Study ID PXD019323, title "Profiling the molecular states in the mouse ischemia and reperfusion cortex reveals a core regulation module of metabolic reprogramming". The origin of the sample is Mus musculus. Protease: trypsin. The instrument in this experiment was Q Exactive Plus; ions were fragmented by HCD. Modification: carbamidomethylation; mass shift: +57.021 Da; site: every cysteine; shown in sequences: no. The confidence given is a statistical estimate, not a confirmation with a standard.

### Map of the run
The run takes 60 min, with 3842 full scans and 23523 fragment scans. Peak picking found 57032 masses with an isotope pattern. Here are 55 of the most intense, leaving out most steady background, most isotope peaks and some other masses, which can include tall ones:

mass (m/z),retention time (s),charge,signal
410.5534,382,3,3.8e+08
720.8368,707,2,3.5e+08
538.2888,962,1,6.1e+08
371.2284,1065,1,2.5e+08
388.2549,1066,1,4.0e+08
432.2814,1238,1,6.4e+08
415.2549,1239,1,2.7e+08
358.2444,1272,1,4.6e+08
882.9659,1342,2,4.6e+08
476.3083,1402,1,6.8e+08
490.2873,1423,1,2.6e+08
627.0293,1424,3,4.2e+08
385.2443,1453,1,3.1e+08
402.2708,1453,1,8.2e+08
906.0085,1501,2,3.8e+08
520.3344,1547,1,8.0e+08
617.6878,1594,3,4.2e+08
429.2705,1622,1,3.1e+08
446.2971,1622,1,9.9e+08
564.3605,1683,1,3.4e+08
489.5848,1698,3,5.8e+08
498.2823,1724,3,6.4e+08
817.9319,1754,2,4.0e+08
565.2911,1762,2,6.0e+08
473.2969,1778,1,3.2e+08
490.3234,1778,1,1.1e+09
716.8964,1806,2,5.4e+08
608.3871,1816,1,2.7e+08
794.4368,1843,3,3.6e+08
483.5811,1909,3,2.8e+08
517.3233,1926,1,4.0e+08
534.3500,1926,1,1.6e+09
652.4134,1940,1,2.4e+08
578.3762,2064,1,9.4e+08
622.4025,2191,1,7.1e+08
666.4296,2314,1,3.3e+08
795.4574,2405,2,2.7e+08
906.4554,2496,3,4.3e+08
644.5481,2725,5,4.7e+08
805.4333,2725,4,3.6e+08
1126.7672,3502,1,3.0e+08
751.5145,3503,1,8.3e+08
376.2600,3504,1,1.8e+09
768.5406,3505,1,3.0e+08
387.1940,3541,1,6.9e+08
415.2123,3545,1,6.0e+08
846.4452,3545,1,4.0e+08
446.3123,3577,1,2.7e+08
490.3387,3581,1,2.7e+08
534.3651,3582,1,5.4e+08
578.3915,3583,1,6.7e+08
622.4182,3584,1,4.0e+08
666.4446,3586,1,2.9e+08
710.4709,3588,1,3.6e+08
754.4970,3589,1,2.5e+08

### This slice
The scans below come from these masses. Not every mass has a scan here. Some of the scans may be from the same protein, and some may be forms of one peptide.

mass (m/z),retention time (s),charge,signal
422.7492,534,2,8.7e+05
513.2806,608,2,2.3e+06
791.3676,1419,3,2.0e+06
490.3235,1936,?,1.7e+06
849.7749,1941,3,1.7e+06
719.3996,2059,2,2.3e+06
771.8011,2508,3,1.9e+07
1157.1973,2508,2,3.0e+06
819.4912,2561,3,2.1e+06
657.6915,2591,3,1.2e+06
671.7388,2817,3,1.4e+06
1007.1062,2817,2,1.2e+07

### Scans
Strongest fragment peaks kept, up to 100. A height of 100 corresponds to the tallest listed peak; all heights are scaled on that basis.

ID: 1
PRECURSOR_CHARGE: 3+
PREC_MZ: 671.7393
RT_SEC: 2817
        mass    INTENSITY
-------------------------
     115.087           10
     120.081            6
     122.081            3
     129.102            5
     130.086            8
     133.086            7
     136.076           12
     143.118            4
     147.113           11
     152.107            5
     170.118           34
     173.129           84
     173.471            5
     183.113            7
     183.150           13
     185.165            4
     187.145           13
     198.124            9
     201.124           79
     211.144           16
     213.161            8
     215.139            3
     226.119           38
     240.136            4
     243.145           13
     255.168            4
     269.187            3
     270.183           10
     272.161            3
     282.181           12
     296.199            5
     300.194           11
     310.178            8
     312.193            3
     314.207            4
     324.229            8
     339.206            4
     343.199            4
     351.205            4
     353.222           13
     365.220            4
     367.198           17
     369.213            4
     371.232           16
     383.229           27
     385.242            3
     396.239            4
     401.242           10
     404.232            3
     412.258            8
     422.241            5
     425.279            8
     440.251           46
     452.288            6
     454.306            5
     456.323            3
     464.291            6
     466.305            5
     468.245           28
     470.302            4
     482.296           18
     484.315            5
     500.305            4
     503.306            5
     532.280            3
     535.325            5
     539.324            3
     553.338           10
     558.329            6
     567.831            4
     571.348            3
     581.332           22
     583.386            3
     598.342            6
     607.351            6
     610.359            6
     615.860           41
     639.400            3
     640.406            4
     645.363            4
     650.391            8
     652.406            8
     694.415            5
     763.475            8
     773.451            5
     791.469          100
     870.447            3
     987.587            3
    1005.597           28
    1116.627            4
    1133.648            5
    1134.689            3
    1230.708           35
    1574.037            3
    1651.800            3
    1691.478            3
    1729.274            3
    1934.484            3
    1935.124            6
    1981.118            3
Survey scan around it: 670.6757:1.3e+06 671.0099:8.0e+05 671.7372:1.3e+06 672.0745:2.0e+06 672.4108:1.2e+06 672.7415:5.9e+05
ID: SLVTVLGIPQK[+86.0368]PIITGYK (confidence 0.90)
Ions assigned: 791.469 = y7; 173.129 = a2; 201.124 = b2; 440.251 = int PQK[+86.0368]; 615.860 = y10²⁺; 226.119 = int PQ; 1230.708 = y10; 1005.597 = y8; 468.245 = y4; 383.229 = b4-H2O; 581.332 = y5; 482.296 = b5-H2O; 367.198 = y3; 371.232 = int TVLG; 211.144 = int IP; 187.145 = int IT-CO; 183.150 = int IP-CO; 282.181 = b3-H2O; 136.076 = imm Y; 300.194 = b3; 147.113 = y1; 401.242 = b4; 270.183 = int VLG; 553.338 = int IPQK[+86.0368]; 198.124 = int PQ-CO; 213.161 = int LV; 130.086 = y1-NH3; 425.279 = int K[+86.0368]PI; 310.178 = y2; 650.391 = int PQK[+86.0368]PI; 324.229 = int PII; 652.406 = b7-H2O; 763.475 = int PQK[+86.0368]PII; 183.113 = b2-H2O; 607.351 = y10-NH3²⁺; 558.329 = y9-H2O²⁺; 694.415 = y6; 296.199 = int LVT-H2O; 503.306 = y8²⁺; 773.451 = y7-H2O; 1133.648 = y9; 129.102 = y1-H2O; 645.363 = int PIITGY; 314.207 = int LVT; 339.206 = int IPQ; 185.165 = int LV-CO; 343.199 = int QK[+86.0368]; 1116.627 = y9-NH3; 500.305 = b5; 396.239 = y7²⁺; 312.193 = int K[+86.0368]P; 272.161 = int ITG; 215.139 = int IT; 987.587 = y8-H2O

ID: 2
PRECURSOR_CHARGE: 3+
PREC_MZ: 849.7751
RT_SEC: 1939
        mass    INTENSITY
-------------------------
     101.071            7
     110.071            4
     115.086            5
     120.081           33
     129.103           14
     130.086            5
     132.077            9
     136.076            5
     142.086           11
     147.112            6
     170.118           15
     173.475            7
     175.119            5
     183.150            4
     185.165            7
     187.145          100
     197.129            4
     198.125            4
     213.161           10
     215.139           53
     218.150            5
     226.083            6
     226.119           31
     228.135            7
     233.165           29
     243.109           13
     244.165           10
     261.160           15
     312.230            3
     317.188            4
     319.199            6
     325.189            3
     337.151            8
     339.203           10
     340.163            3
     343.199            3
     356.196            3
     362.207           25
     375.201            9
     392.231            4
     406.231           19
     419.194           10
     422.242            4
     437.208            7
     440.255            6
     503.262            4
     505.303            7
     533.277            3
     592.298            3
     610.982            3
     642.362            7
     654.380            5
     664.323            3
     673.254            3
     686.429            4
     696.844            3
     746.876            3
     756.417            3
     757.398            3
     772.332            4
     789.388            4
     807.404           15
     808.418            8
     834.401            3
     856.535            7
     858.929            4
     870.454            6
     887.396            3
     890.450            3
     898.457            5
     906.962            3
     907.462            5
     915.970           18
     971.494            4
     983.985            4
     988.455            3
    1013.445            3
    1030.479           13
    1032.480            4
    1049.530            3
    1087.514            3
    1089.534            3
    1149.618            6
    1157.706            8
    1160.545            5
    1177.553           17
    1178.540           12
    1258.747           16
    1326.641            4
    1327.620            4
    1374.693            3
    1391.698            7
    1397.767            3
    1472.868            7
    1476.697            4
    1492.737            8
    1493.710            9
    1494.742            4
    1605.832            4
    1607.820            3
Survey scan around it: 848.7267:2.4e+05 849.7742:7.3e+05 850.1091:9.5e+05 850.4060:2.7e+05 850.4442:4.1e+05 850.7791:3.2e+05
ID: TIFINQPQLTK[+86.0368]FCNNHVSTAK (confidence 0.90)
Ions assigned: 187.145 = a2; 215.139 = b2; 120.081 = imm F; 226.119 = int QP; 233.165 = int IF-CO; 362.207 = b3; 406.231 = y4; 915.970 = y15²⁺; 1177.553 = y10; 261.160 = int IF; 129.103 = y1-H2O; 1030.479 = y9; 243.109 = int NQ; 339.203 = int PQL; 1492.737 = y12; 1391.698 = y11; 101.071 = imm Q; 642.362 = y6; 505.303 = y5; 228.135 = int IN; 147.112 = y1; 440.255 = int PQLT; 319.199 = y3; 870.454 = y8; 1160.545 = y10-NH3; 907.462 = y15-NH3²⁺; 130.086 = y1-NH3; 218.150 = y2; 971.494 = y16-NH3²⁺; 1605.832 = y13; 197.129 = b2-H2O; 110.071 = imm H; 858.929 = y14-NH3²⁺; 198.125 = int QP-CO; 503.262 = int FINQ; 756.417 = y7; 1013.445 = y9-NH3; 746.876 = y12²⁺; 356.196 = int INQ; 343.199 = int QLT; 325.189 = int QLT-H2O; 340.163 = int NQP; 906.962 = y15-H2O²⁺

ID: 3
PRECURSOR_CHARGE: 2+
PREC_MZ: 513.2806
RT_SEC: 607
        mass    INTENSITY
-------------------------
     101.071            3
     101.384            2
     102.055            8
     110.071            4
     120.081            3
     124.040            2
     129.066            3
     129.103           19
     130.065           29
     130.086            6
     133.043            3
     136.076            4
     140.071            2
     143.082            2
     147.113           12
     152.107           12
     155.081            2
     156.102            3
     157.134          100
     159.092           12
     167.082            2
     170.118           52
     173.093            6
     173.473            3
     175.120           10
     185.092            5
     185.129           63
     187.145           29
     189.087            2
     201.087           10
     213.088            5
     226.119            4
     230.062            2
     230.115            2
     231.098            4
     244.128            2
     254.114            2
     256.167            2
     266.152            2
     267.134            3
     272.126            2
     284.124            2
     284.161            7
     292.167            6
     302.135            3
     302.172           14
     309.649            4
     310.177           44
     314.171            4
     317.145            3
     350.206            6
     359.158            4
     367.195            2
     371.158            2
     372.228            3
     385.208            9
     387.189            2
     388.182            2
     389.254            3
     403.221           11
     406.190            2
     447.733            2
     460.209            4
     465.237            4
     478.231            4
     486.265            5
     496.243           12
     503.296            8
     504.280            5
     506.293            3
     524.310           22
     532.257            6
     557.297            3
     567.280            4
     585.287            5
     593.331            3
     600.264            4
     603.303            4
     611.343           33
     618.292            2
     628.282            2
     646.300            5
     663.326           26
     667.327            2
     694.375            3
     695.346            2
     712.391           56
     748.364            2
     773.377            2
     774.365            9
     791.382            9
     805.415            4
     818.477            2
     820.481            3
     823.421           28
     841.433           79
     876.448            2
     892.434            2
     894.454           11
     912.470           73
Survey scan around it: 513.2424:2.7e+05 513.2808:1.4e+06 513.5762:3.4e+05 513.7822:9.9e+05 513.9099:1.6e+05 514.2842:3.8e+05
ID: LAETSK[+86.0368]YK (confidence 0.90)
Ions assigned: 157.134 = a2; 841.433 = y6; 912.470 = y7; 185.129 = b2; 712.391 = y5; 310.177 = y2; 611.343 = y4; 823.421 = y6-H2O; 524.310 = y3; 129.103 = y1-H2O; 302.172 = int SK[+86.0368]; 147.113 = y1; 894.454 = y7-H2O; 403.221 = int TSK[+86.0368]; 201.087 = int AE; 385.208 = int TSK[+86.0368]-H2O; 102.055 = imm E; 284.161 = int SK[+86.0368]-H2O; 173.093 = int AE-CO; 292.167 = y2-H2O; 130.086 = y1-NH3; 213.088 = int ET-H2O; 504.280 = precursor-H2O²⁺; 231.098 = int ET; 136.076 = imm Y; 314.171 = b3; 465.237 = int SK[+86.0368]Y; 593.331 = y4-H2O; 302.135 = int AET; 694.375 = y5-H2O; 284.124 = int AET-H2O; 447.733 = y7-H2O²⁺; 189.087 = int TS

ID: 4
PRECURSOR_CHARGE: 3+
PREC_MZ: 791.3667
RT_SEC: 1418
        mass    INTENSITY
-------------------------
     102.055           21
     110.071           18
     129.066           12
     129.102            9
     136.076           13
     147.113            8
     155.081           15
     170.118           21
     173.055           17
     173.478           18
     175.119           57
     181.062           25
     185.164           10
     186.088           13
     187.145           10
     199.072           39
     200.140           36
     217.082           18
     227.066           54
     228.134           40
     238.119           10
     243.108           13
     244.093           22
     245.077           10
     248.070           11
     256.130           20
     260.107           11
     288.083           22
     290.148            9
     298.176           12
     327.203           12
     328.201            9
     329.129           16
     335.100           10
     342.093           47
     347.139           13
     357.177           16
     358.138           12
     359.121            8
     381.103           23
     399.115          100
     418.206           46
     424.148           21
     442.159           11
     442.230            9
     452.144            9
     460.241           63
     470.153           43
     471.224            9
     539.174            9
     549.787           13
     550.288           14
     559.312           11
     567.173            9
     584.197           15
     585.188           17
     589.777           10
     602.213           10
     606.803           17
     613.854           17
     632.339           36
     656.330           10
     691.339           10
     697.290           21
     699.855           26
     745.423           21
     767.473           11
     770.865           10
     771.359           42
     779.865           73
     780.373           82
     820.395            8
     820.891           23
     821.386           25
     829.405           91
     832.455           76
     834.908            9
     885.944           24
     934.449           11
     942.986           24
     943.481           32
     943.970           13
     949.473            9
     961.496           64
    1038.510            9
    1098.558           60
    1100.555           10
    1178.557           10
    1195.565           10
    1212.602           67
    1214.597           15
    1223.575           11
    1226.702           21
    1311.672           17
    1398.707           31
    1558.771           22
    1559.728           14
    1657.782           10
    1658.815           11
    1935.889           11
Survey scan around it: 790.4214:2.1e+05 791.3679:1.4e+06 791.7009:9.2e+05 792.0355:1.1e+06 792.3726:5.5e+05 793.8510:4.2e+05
ID: EDDGANIVCSVNHESLK[+86.0368]GADR (confidence 0.90)
Ions assigned: 399.115 = b4-H2O; 829.405 = y14²⁺; 780.373 = y13²⁺ iso1; 832.455 = y7; 779.865 = y13²⁺; 1212.602 = y10; 961.496 = y8; 1098.558 = y9; 175.119 = y1; 227.066 = b2-H2O; 342.093 = b3-H2O; 418.206 = y4; 470.153 = b5-H2O; 771.359 = y13-NH3²⁺; 228.134 = int NI; 200.140 = int NI-CO; 632.339 = y5; 943.481 = y8-H2O; 1398.707 = y12; 699.855 = y12²⁺; 821.386 = y14-NH3²⁺ iso1; 885.944 = y15²⁺; 820.891 = y14-NH3²⁺; 288.083 = int DDG; 244.093 = int DGA; 745.423 = y6; 102.055 = a1; 110.071 = imm H; 217.082 = a2; 173.055 = int DG; 606.803 = y10²⁺; 1311.672 = y11; 585.188 = b6-NH3; 329.129 = int VCS-H2O; 584.197 = b6-H2O; 550.288 = y9²⁺ iso1; 347.139 = int VCS; 186.088 = int AN; 243.108 = int GAN; 549.787 = y9²⁺; 358.138 = int DGAN; 129.066 = int GA; 327.203 = int NIV; 934.449 = y16-NH3²⁺; 260.107 = int VC; 248.070 = int CS; 245.077 = b2; 691.339 = y12-NH3²⁺; 770.865 = y13-H2O²⁺; 1195.565 = y10-NH3; 602.213 = b6; 290.148 = y2; 820.395 = y14-H2O²⁺; 359.121 = int DDGA

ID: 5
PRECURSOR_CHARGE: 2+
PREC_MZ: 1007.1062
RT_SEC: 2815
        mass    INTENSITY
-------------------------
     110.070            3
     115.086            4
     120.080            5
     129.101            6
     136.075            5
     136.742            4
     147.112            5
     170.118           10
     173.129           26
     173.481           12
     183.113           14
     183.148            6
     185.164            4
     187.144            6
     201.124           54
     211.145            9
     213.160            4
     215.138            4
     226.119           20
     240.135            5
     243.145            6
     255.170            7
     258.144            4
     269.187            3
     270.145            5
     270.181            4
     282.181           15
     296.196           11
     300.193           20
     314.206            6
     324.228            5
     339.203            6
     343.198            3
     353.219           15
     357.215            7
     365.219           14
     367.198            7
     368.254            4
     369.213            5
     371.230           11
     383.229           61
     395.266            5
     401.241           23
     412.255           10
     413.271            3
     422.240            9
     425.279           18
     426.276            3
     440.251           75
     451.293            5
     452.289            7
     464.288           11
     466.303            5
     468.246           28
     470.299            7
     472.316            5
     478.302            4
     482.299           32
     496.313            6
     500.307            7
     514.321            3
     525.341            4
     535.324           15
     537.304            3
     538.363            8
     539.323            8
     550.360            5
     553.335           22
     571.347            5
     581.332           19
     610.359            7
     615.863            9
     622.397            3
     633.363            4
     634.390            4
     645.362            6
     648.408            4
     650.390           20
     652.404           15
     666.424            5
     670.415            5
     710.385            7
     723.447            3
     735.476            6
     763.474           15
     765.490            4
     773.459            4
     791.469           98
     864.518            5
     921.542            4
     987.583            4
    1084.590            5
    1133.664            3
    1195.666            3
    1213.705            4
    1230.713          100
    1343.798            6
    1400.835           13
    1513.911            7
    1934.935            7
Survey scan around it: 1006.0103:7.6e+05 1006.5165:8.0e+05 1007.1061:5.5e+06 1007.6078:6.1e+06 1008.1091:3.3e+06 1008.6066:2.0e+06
Same neutral mass as scan 1, at another charge and at about the same time. Shared peaks include that scan's y1, y3, y4, y5, y7, y9, y10 and y10²⁺.
ID: SLVTVLGIPQK[+86.0368]PIITGYK (confidence 0.90)
Ions assigned: 1230.713 = y10; 791.469 = y7; 440.251 = int PQK[+86.0368]; 383.229 = b4-H2O; 201.124 = b2; 482.299 = b5-H2O; 468.246 = y4; 173.129 = a2; 401.241 = b4; 553.335 = int IPQK[+86.0368]; 226.119 = int PQ; 650.390 = int PQK[+86.0368]PI; 300.193 = b3; 581.332 = y5; 425.279 = int K[+86.0368]PI; 763.474 = int PQK[+86.0368]PII; 652.404 = b7-H2O; 282.181 = b3-H2O; 183.113 = b2-H2O; 296.196 = int LVT-H2O; 371.230 = int TVLG; 211.145 = int IP; 615.863 = y10²⁺; 538.363 = int K[+86.0368]PII; 500.307 = b5; 1513.911 = y13; 367.198 = y3; 183.148 = int IP-CO; 1343.798 = y11; 645.362 = int PIITGY; 129.101 = y1-H2O; 314.206 = int LVT; 339.203 = int IPQ; 187.144 = int IT-CO; 147.112 = y1; 670.415 = b7; 136.075 = imm Y; 324.228 = int PII; 472.316 = a5; 213.160 = int LV; 987.583 = y8-H2O; 270.181 = int VLG; 185.164 = int LV-CO; 765.490 = b8-H2O; 215.138 = int IT; 773.459 = y7-H2O; 343.198 = int QK[+86.0368]; 1133.664 = y9; 537.304 = int PQK[+86.0368]P

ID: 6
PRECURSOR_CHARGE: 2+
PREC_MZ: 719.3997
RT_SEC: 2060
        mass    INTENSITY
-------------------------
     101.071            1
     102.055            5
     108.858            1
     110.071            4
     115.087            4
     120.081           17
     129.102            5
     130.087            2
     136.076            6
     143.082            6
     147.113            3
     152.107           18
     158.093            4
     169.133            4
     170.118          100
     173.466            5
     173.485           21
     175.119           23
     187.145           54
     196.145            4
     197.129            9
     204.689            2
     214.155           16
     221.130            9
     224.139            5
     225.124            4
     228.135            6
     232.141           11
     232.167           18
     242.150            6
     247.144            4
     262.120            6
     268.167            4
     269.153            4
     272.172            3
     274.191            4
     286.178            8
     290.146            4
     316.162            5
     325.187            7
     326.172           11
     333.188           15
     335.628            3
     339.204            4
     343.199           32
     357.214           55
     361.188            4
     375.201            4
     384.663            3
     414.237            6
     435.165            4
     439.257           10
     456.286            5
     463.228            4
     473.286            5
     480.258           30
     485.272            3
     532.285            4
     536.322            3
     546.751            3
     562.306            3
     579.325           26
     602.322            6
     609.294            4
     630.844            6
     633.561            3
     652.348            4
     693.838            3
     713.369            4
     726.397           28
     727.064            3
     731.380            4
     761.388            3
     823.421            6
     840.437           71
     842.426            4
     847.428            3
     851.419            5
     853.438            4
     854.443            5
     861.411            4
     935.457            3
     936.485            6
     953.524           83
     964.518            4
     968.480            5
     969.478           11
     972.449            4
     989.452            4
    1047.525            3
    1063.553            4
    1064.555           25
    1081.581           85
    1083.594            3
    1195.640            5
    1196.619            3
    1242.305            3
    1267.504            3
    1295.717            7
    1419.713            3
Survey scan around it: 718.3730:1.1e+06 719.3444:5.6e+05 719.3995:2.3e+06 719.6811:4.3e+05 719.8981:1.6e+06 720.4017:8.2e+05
ID: AAK[+86.0368]QLNFVFTGR (confidence 0.90)
Ions assigned: 1081.581 = y9; 953.524 = y8; 840.437 = y7; 357.214 = b3; 343.199 = int K[+86.0368]Q; 480.258 = y4; 726.397 = y6; 579.325 = y5; 1064.555 = y9-NH3; 175.119 = y1; 120.081 = imm F; 214.155 = int QL-CO; 333.188 = y3; 232.141 = y2; 286.178 = int AK[+86.0368]; 1295.717 = y10; 228.135 = int LN; 242.150 = int QL; 262.120 = int NF; 143.082 = b2; 414.237 = int AK[+86.0368]Q; 456.286 = int K[+86.0368]QL; 316.162 = y3-NH3; 532.285 = y9-H2O²⁺; 115.087 = a2; 361.188 = int NFV; 339.204 = b3-H2O; 375.201 = int LNF; 463.228 = y4-NH3; 247.144 = int FV; 158.093 = y1-NH3; 485.272 = b4; 101.071 = imm Q

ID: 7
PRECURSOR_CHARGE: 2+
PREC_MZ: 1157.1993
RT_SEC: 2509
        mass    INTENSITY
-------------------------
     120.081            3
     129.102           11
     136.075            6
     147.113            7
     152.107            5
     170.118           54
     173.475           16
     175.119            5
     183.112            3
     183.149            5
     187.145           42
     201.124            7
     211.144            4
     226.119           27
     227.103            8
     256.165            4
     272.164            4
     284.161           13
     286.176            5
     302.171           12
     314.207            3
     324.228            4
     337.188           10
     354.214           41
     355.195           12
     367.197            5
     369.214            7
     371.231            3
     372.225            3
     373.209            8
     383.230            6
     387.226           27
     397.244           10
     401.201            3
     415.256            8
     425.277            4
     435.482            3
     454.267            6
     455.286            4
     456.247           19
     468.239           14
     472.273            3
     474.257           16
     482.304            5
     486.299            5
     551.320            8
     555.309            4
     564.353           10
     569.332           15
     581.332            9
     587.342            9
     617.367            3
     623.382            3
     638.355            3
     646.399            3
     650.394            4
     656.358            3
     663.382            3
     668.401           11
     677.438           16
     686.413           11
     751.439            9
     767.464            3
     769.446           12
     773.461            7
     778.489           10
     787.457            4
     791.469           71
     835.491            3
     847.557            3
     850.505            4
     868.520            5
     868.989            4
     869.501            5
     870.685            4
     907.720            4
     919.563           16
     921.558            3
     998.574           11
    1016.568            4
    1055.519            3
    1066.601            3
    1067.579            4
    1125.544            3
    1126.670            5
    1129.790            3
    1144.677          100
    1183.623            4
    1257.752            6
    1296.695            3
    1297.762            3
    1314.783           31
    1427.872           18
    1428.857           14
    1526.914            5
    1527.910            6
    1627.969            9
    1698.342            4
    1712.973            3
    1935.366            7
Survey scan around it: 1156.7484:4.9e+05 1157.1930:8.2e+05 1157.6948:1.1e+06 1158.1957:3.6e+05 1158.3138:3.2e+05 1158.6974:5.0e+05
Compared with scan 5, the neutral mass is about 300.19 Da heavier. Shared peaks include that scan's y1, y3, y5 and y7.
ID: TAK[+86.0368]SLVTVLGIPQKPIITGYK (confidence 0.90)
Ions assigned: 1144.677 = y10; 791.469 = y7; 354.214 = int PQK; 1314.783 = y12; 387.226 = b3; 226.119 = int PQ; 456.247 = b4-H2O; 1427.872 = y13; 677.438 = int PQKPII; 919.563 = y8; 474.257 = b4; 569.332 = b5-H2O; 284.161 = int K[+86.0368]S-H2O; 302.171 = int K[+86.0368]S; 769.446 = b7-H2O; 686.413 = b6; 668.401 = b6-H2O; 129.102 = y1-H2O; 397.244 = int K[+86.0368]SL-H2O; 564.353 = int PQKPI; 581.332 = y5; 1627.969 = y15; 587.342 = b5; 373.209 = int AK[+86.0368]S; 415.256 = int K[+86.0368]SL; 147.113 = y1; 369.214 = b3-H2O; 773.461 = y7-H2O; 201.124 = int SL; 1257.752 = y11; 136.075 = imm Y; 1527.910 = y14 iso1; 869.501 = b8-NH3; 1126.670 = y10-H2O; 286.176 = int AK[+86.0368]; 367.197 = y3; 183.149 = int IP-CO; 868.520 = b8-H2O; 1526.914 = y14; 211.144 = int IP; 787.457 = b7; 425.277 = int PIIT; 324.228 = int PII; 371.231 = int TVLG; 314.207 = int LVT; 1297.762 = y12-NH3; 183.112 = int SL-H2O

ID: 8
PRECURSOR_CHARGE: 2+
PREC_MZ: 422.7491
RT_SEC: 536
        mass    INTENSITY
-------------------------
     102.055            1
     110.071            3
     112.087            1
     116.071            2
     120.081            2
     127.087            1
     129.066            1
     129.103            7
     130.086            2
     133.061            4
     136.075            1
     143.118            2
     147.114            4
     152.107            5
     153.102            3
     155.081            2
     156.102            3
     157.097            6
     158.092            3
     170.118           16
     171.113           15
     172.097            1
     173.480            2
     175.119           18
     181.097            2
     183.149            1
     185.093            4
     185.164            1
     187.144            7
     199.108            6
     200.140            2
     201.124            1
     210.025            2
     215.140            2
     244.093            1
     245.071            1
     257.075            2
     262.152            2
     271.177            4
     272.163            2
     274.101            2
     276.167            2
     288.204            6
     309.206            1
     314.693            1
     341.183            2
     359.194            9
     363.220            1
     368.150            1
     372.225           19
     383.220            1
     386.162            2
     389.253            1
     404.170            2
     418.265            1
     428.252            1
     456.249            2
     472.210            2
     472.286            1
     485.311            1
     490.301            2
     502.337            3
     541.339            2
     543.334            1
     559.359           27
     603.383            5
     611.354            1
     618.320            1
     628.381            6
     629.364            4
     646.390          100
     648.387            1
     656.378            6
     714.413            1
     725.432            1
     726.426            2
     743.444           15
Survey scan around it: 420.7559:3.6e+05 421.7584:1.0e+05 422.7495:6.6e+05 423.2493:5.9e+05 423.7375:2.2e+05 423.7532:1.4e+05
ID: TPSGK[+86.0368]LR (confidence 0.90)
Ions assigned: 646.390 = y5; 559.359 = y4; 372.225 = y6²⁺; 175.119 = y1; 171.113 = a2; 743.444 = y6; 359.194 = int SGK[+86.0368]; 157.097 = int PS-CO; 199.108 = b2; 628.381 = y5-H2O; 288.204 = y2; 185.093 = int PS; 271.177 = y2-NH3; 629.364 = y5-NH3; 158.092 = y1-NH3; 502.337 = y3; 272.163 = int GK[+86.0368]; 341.183 = int SGK[+86.0368]-H2O; 456.249 = int PSGK[+86.0368]; 181.097 = b2-H2O; 485.311 = y3-NH3; 725.432 = y6-H2O; 363.220 = y6-H2O²⁺; 314.693 = y5-H2O²⁺; 112.087 = imm R-NH3

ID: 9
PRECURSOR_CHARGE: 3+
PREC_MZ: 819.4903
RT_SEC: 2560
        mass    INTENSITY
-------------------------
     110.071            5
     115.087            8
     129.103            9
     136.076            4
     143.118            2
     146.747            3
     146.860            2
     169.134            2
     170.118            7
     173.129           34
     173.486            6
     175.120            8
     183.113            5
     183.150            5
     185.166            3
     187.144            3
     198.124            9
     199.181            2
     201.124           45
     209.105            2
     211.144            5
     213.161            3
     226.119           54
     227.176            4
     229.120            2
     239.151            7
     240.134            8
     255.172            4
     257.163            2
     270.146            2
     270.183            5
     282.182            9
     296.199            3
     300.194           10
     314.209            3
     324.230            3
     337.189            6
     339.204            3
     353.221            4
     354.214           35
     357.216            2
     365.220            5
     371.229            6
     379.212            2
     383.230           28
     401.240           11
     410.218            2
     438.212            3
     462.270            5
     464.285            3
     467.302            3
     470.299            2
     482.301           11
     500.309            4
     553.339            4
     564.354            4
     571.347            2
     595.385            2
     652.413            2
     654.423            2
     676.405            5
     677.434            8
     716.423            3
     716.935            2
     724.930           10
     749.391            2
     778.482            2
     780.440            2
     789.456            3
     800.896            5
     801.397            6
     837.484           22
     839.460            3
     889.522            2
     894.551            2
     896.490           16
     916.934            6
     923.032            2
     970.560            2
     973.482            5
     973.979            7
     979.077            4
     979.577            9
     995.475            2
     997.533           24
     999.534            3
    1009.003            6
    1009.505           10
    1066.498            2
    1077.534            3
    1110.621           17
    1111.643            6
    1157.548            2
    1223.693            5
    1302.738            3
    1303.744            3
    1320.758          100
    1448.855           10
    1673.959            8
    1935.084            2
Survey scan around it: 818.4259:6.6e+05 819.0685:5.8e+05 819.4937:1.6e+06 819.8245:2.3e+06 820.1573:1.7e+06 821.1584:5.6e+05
Relative to scan 5, this peptide measures about 443.25 Da heavier. Recurring here: that scan's b2, b3, b4 and b5. Shifted by that mass, divided by the ion's charge: scan 5's y10 to 1673.959 (y14 here), y10²⁺ to 837.484 (y14²⁺ here).
ID: SLVTVLGIPQKPIITGYK[+86.0368]SSLR (confidence 0.90)
Ions assigned: 1320.758 = y11; 226.119 = int PQ; 201.124 = b2; 354.214 = int PQK; 173.129 = a2; 383.230 = b4-H2O; 997.533 = y8; 837.484 = y14²⁺; 1110.621 = y9; 896.490 = y7; 401.240 = b4; 482.301 = b5-H2O; 300.194 = b3; 724.930 = y12²⁺; 1448.855 = y12; 198.124 = int PQ-CO; 282.182 = b3-H2O; 1673.959 = y14; 175.120 = y1; 677.434 = int PQKPII; 371.229 = int TVLG; 183.150 = int IP-CO; 676.405 = y5; 270.183 = int VLG; 183.113 = b2-H2O; 1223.693 = y10; 462.270 = y4; 211.144 = int IP; 500.309 = b5; 564.354 = int PQKPI; 136.076 = imm Y; 227.176 = int II; 979.077 = y17²⁺; 314.209 = int LVT; 296.199 = int LVT-H2O; 839.460 = y6; 339.204 = int IPQ; 185.166 = int LV-CO; 467.302 = int IPQK; 1303.744 = y11-NH3; 716.423 = y12-NH3²⁺; 1302.738 = y11-H2O; 324.230 = int PII; 213.161 = int LV; 652.413 = b7-H2O; 257.163 = int QK; 199.181 = int II-CO; 595.385 = b6-H2O; 780.440 = y13-NH3²⁺; 970.560 = y17-NH3²⁺

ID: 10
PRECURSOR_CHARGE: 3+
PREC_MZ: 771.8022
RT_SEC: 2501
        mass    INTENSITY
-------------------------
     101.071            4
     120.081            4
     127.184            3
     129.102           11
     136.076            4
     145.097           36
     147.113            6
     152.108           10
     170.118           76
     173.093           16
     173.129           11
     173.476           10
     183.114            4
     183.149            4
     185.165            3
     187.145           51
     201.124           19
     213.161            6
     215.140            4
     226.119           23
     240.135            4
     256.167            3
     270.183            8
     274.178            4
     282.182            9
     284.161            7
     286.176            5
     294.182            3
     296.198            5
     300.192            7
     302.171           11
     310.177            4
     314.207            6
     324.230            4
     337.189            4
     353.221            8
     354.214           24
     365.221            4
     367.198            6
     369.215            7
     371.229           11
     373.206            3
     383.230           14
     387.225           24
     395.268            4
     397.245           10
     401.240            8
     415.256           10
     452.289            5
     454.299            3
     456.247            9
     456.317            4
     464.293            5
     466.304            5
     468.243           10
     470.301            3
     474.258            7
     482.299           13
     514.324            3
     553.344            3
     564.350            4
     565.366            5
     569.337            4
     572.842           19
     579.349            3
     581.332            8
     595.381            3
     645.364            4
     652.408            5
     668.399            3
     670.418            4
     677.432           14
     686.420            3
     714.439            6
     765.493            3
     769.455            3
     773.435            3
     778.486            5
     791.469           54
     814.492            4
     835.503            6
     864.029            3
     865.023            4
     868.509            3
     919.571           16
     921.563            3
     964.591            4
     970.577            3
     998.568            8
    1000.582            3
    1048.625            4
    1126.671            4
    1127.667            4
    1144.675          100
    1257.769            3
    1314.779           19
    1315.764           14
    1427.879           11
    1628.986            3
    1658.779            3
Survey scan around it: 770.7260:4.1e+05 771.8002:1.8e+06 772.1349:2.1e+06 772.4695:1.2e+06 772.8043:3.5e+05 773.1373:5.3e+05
Same neutral mass as scan 7, in a different charge state and at about the same time. Shared peaks include that scan's y3, y5, y7, y8, y10, y11, y12 and y13.
ID: TAK[+86.0368]SLVTVLGIPQKPIITGYK (confidence 0.90)
Ions assigned: 1144.675 = y10; 791.469 = y7; 187.145 = int IT-CO; 145.097 = a2; 387.225 = b3; 354.214 = int PQK; 226.119 = int PQ; 201.124 = int SL; 1314.779 = y12; 572.842 = y10²⁺; 173.093 = b2; 919.571 = y8; 677.432 = int PQKPII; 482.299 = int PIITG; 302.171 = int K[+86.0368]S; 371.229 = int TVLG; 129.102 = y1-H2O; 1427.879 = y13; 173.129 = int SL-CO; 415.256 = int K[+86.0368]SL; 468.243 = y4; 397.245 = int K[+86.0368]SL-H2O; 456.247 = b4-H2O; 282.182 = int SLV-H2O; 401.240 = int SLVT; 581.332 = y5; 270.183 = int VLG; 284.161 = int K[+86.0368]S-H2O; 474.258 = b4; 369.215 = b3-H2O; 300.192 = int SLV; 213.161 = int LV; 147.113 = y1; 714.439 = y13²⁺; 314.207 = int LVT; 367.198 = y3; 286.176 = int AK[+86.0368]; 296.198 = int LVT-H2O; 136.076 = imm Y; 101.071 = imm Q; 310.177 = y2; 645.364 = int PIITGY; 564.350 = int PQKPI; 1127.667 = y10-H2O iso1; 274.178 = int K[+86.0368]S-CO; 569.337 = b5-H2O; 814.492 = y15²⁺; 183.114 = int SL-H2O; 215.140 = int IT; 1126.671 = y10-H2O; 324.230 = int PII; 185.165 = int LV-CO; 868.509 = b8-H2O; 1257.769 = y11; 769.455 = b7-H2O; 668.399 = b6-H2O; 514.324 = int K[+86.0368]SLV; 864.029 = y16²⁺; 686.420 = b6

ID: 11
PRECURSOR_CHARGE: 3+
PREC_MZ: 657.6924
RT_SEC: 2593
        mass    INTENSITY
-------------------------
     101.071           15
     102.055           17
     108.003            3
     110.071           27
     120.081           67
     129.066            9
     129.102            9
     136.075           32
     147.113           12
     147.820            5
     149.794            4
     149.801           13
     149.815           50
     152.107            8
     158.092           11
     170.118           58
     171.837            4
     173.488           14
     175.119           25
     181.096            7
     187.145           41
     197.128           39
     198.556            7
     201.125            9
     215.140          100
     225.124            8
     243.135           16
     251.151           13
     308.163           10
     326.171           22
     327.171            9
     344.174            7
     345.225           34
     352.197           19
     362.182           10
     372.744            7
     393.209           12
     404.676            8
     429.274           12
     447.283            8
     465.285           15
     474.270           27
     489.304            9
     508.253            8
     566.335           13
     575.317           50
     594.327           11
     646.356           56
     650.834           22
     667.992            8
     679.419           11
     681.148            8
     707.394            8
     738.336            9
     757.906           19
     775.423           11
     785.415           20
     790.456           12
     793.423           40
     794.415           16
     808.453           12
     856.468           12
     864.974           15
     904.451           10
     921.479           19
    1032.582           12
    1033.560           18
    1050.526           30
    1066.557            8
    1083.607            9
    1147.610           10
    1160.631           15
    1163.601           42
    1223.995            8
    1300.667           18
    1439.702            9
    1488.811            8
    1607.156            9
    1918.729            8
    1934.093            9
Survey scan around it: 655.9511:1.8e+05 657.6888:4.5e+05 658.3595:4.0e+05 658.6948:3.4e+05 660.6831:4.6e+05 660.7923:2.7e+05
ID: EITLK[+86.0368]HLEQFATEGLR (confidence 0.90)
Ions assigned: 215.140 = a2; 120.081 = imm F; 646.356 = y6; 575.317 = y5; 1163.601 = y10; 793.423 = y7; 345.225 = y3; 1050.526 = y9; 110.071 = imm H; 474.270 = y4; 175.119 = y1; 650.834 = y11²⁺; 326.171 = b3-H2O; 352.197 = int K[+86.0368]H; 757.906 = y12²⁺; 921.479 = y8; 1300.667 = y11; 1033.560 = b8-NH3; 102.055 = a1; 243.135 = b2; 864.974 = y14²⁺; 465.285 = int LK[+86.0368]H; 101.071 = imm Q; 1160.631 = b9-H2O; 566.335 = int TLK[+86.0368]H; 251.151 = int HL; 808.453 = b6; 429.274 = int TLK[+86.0368]; 856.468 = y14-NH3²⁺; 790.456 = b6-H2O; 1032.582 = b8-H2O; 594.327 = int K[+86.0368]HLE; 775.423 = y7-H2O; 158.092 = y1-NH3; 904.451 = y8-NH3; 508.253 = int HLEQ; 225.124 = b2-H2O

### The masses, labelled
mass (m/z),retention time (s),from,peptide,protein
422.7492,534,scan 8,TPSGK[+86.0368]LR,Atp8a1
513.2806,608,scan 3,LAETSK[+86.0368]YK,Atp8a1
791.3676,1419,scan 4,EDDGANIVCSVNHESLK[+86.0368]GADR,Cadm3
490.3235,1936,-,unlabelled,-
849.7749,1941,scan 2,TIFINQPQLTK[+86.0368]FCNNHVSTAK,Atp8a1
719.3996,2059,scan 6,AAK[+86.0368]QLNFVFTGR,Atp8a1
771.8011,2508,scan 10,TAK[+86.0368]SLVTVLGIPQKPIITGYK,Cadm3
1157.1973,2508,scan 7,TAK[+86.0368]SLVTVLGIPQKPIITGYK,Cadm3
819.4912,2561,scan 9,SLVTVLGIPQKPIITGYK[+86.0368]SSLR,Cadm3
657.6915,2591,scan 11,EITLK[+86.0368]HLEQFATEGLR,Atp8a1
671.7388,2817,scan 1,SLVTVLGIPQK[+86.0368]PIITGYK,Cadm3
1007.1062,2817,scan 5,SLVTVLGIPQK[+86.0368]PIITGYK,Cadm3

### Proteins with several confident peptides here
- Scans 1, 4, 5, 7, 9 and 10: 4 peptides of Cell adhesion molecule 3 (Cadm3, Q99N28). These scans cover residues 117-141 and 199-219 of its 396 residues.
- Scans 2, 3, 6, 8 and 11: 5 peptides of Phospholipid-transporting ATPase IA (Atp8a1, P70704). These scans cover residues 38-58, 514-525, 562-568 and 582-605 of its 1164 residues.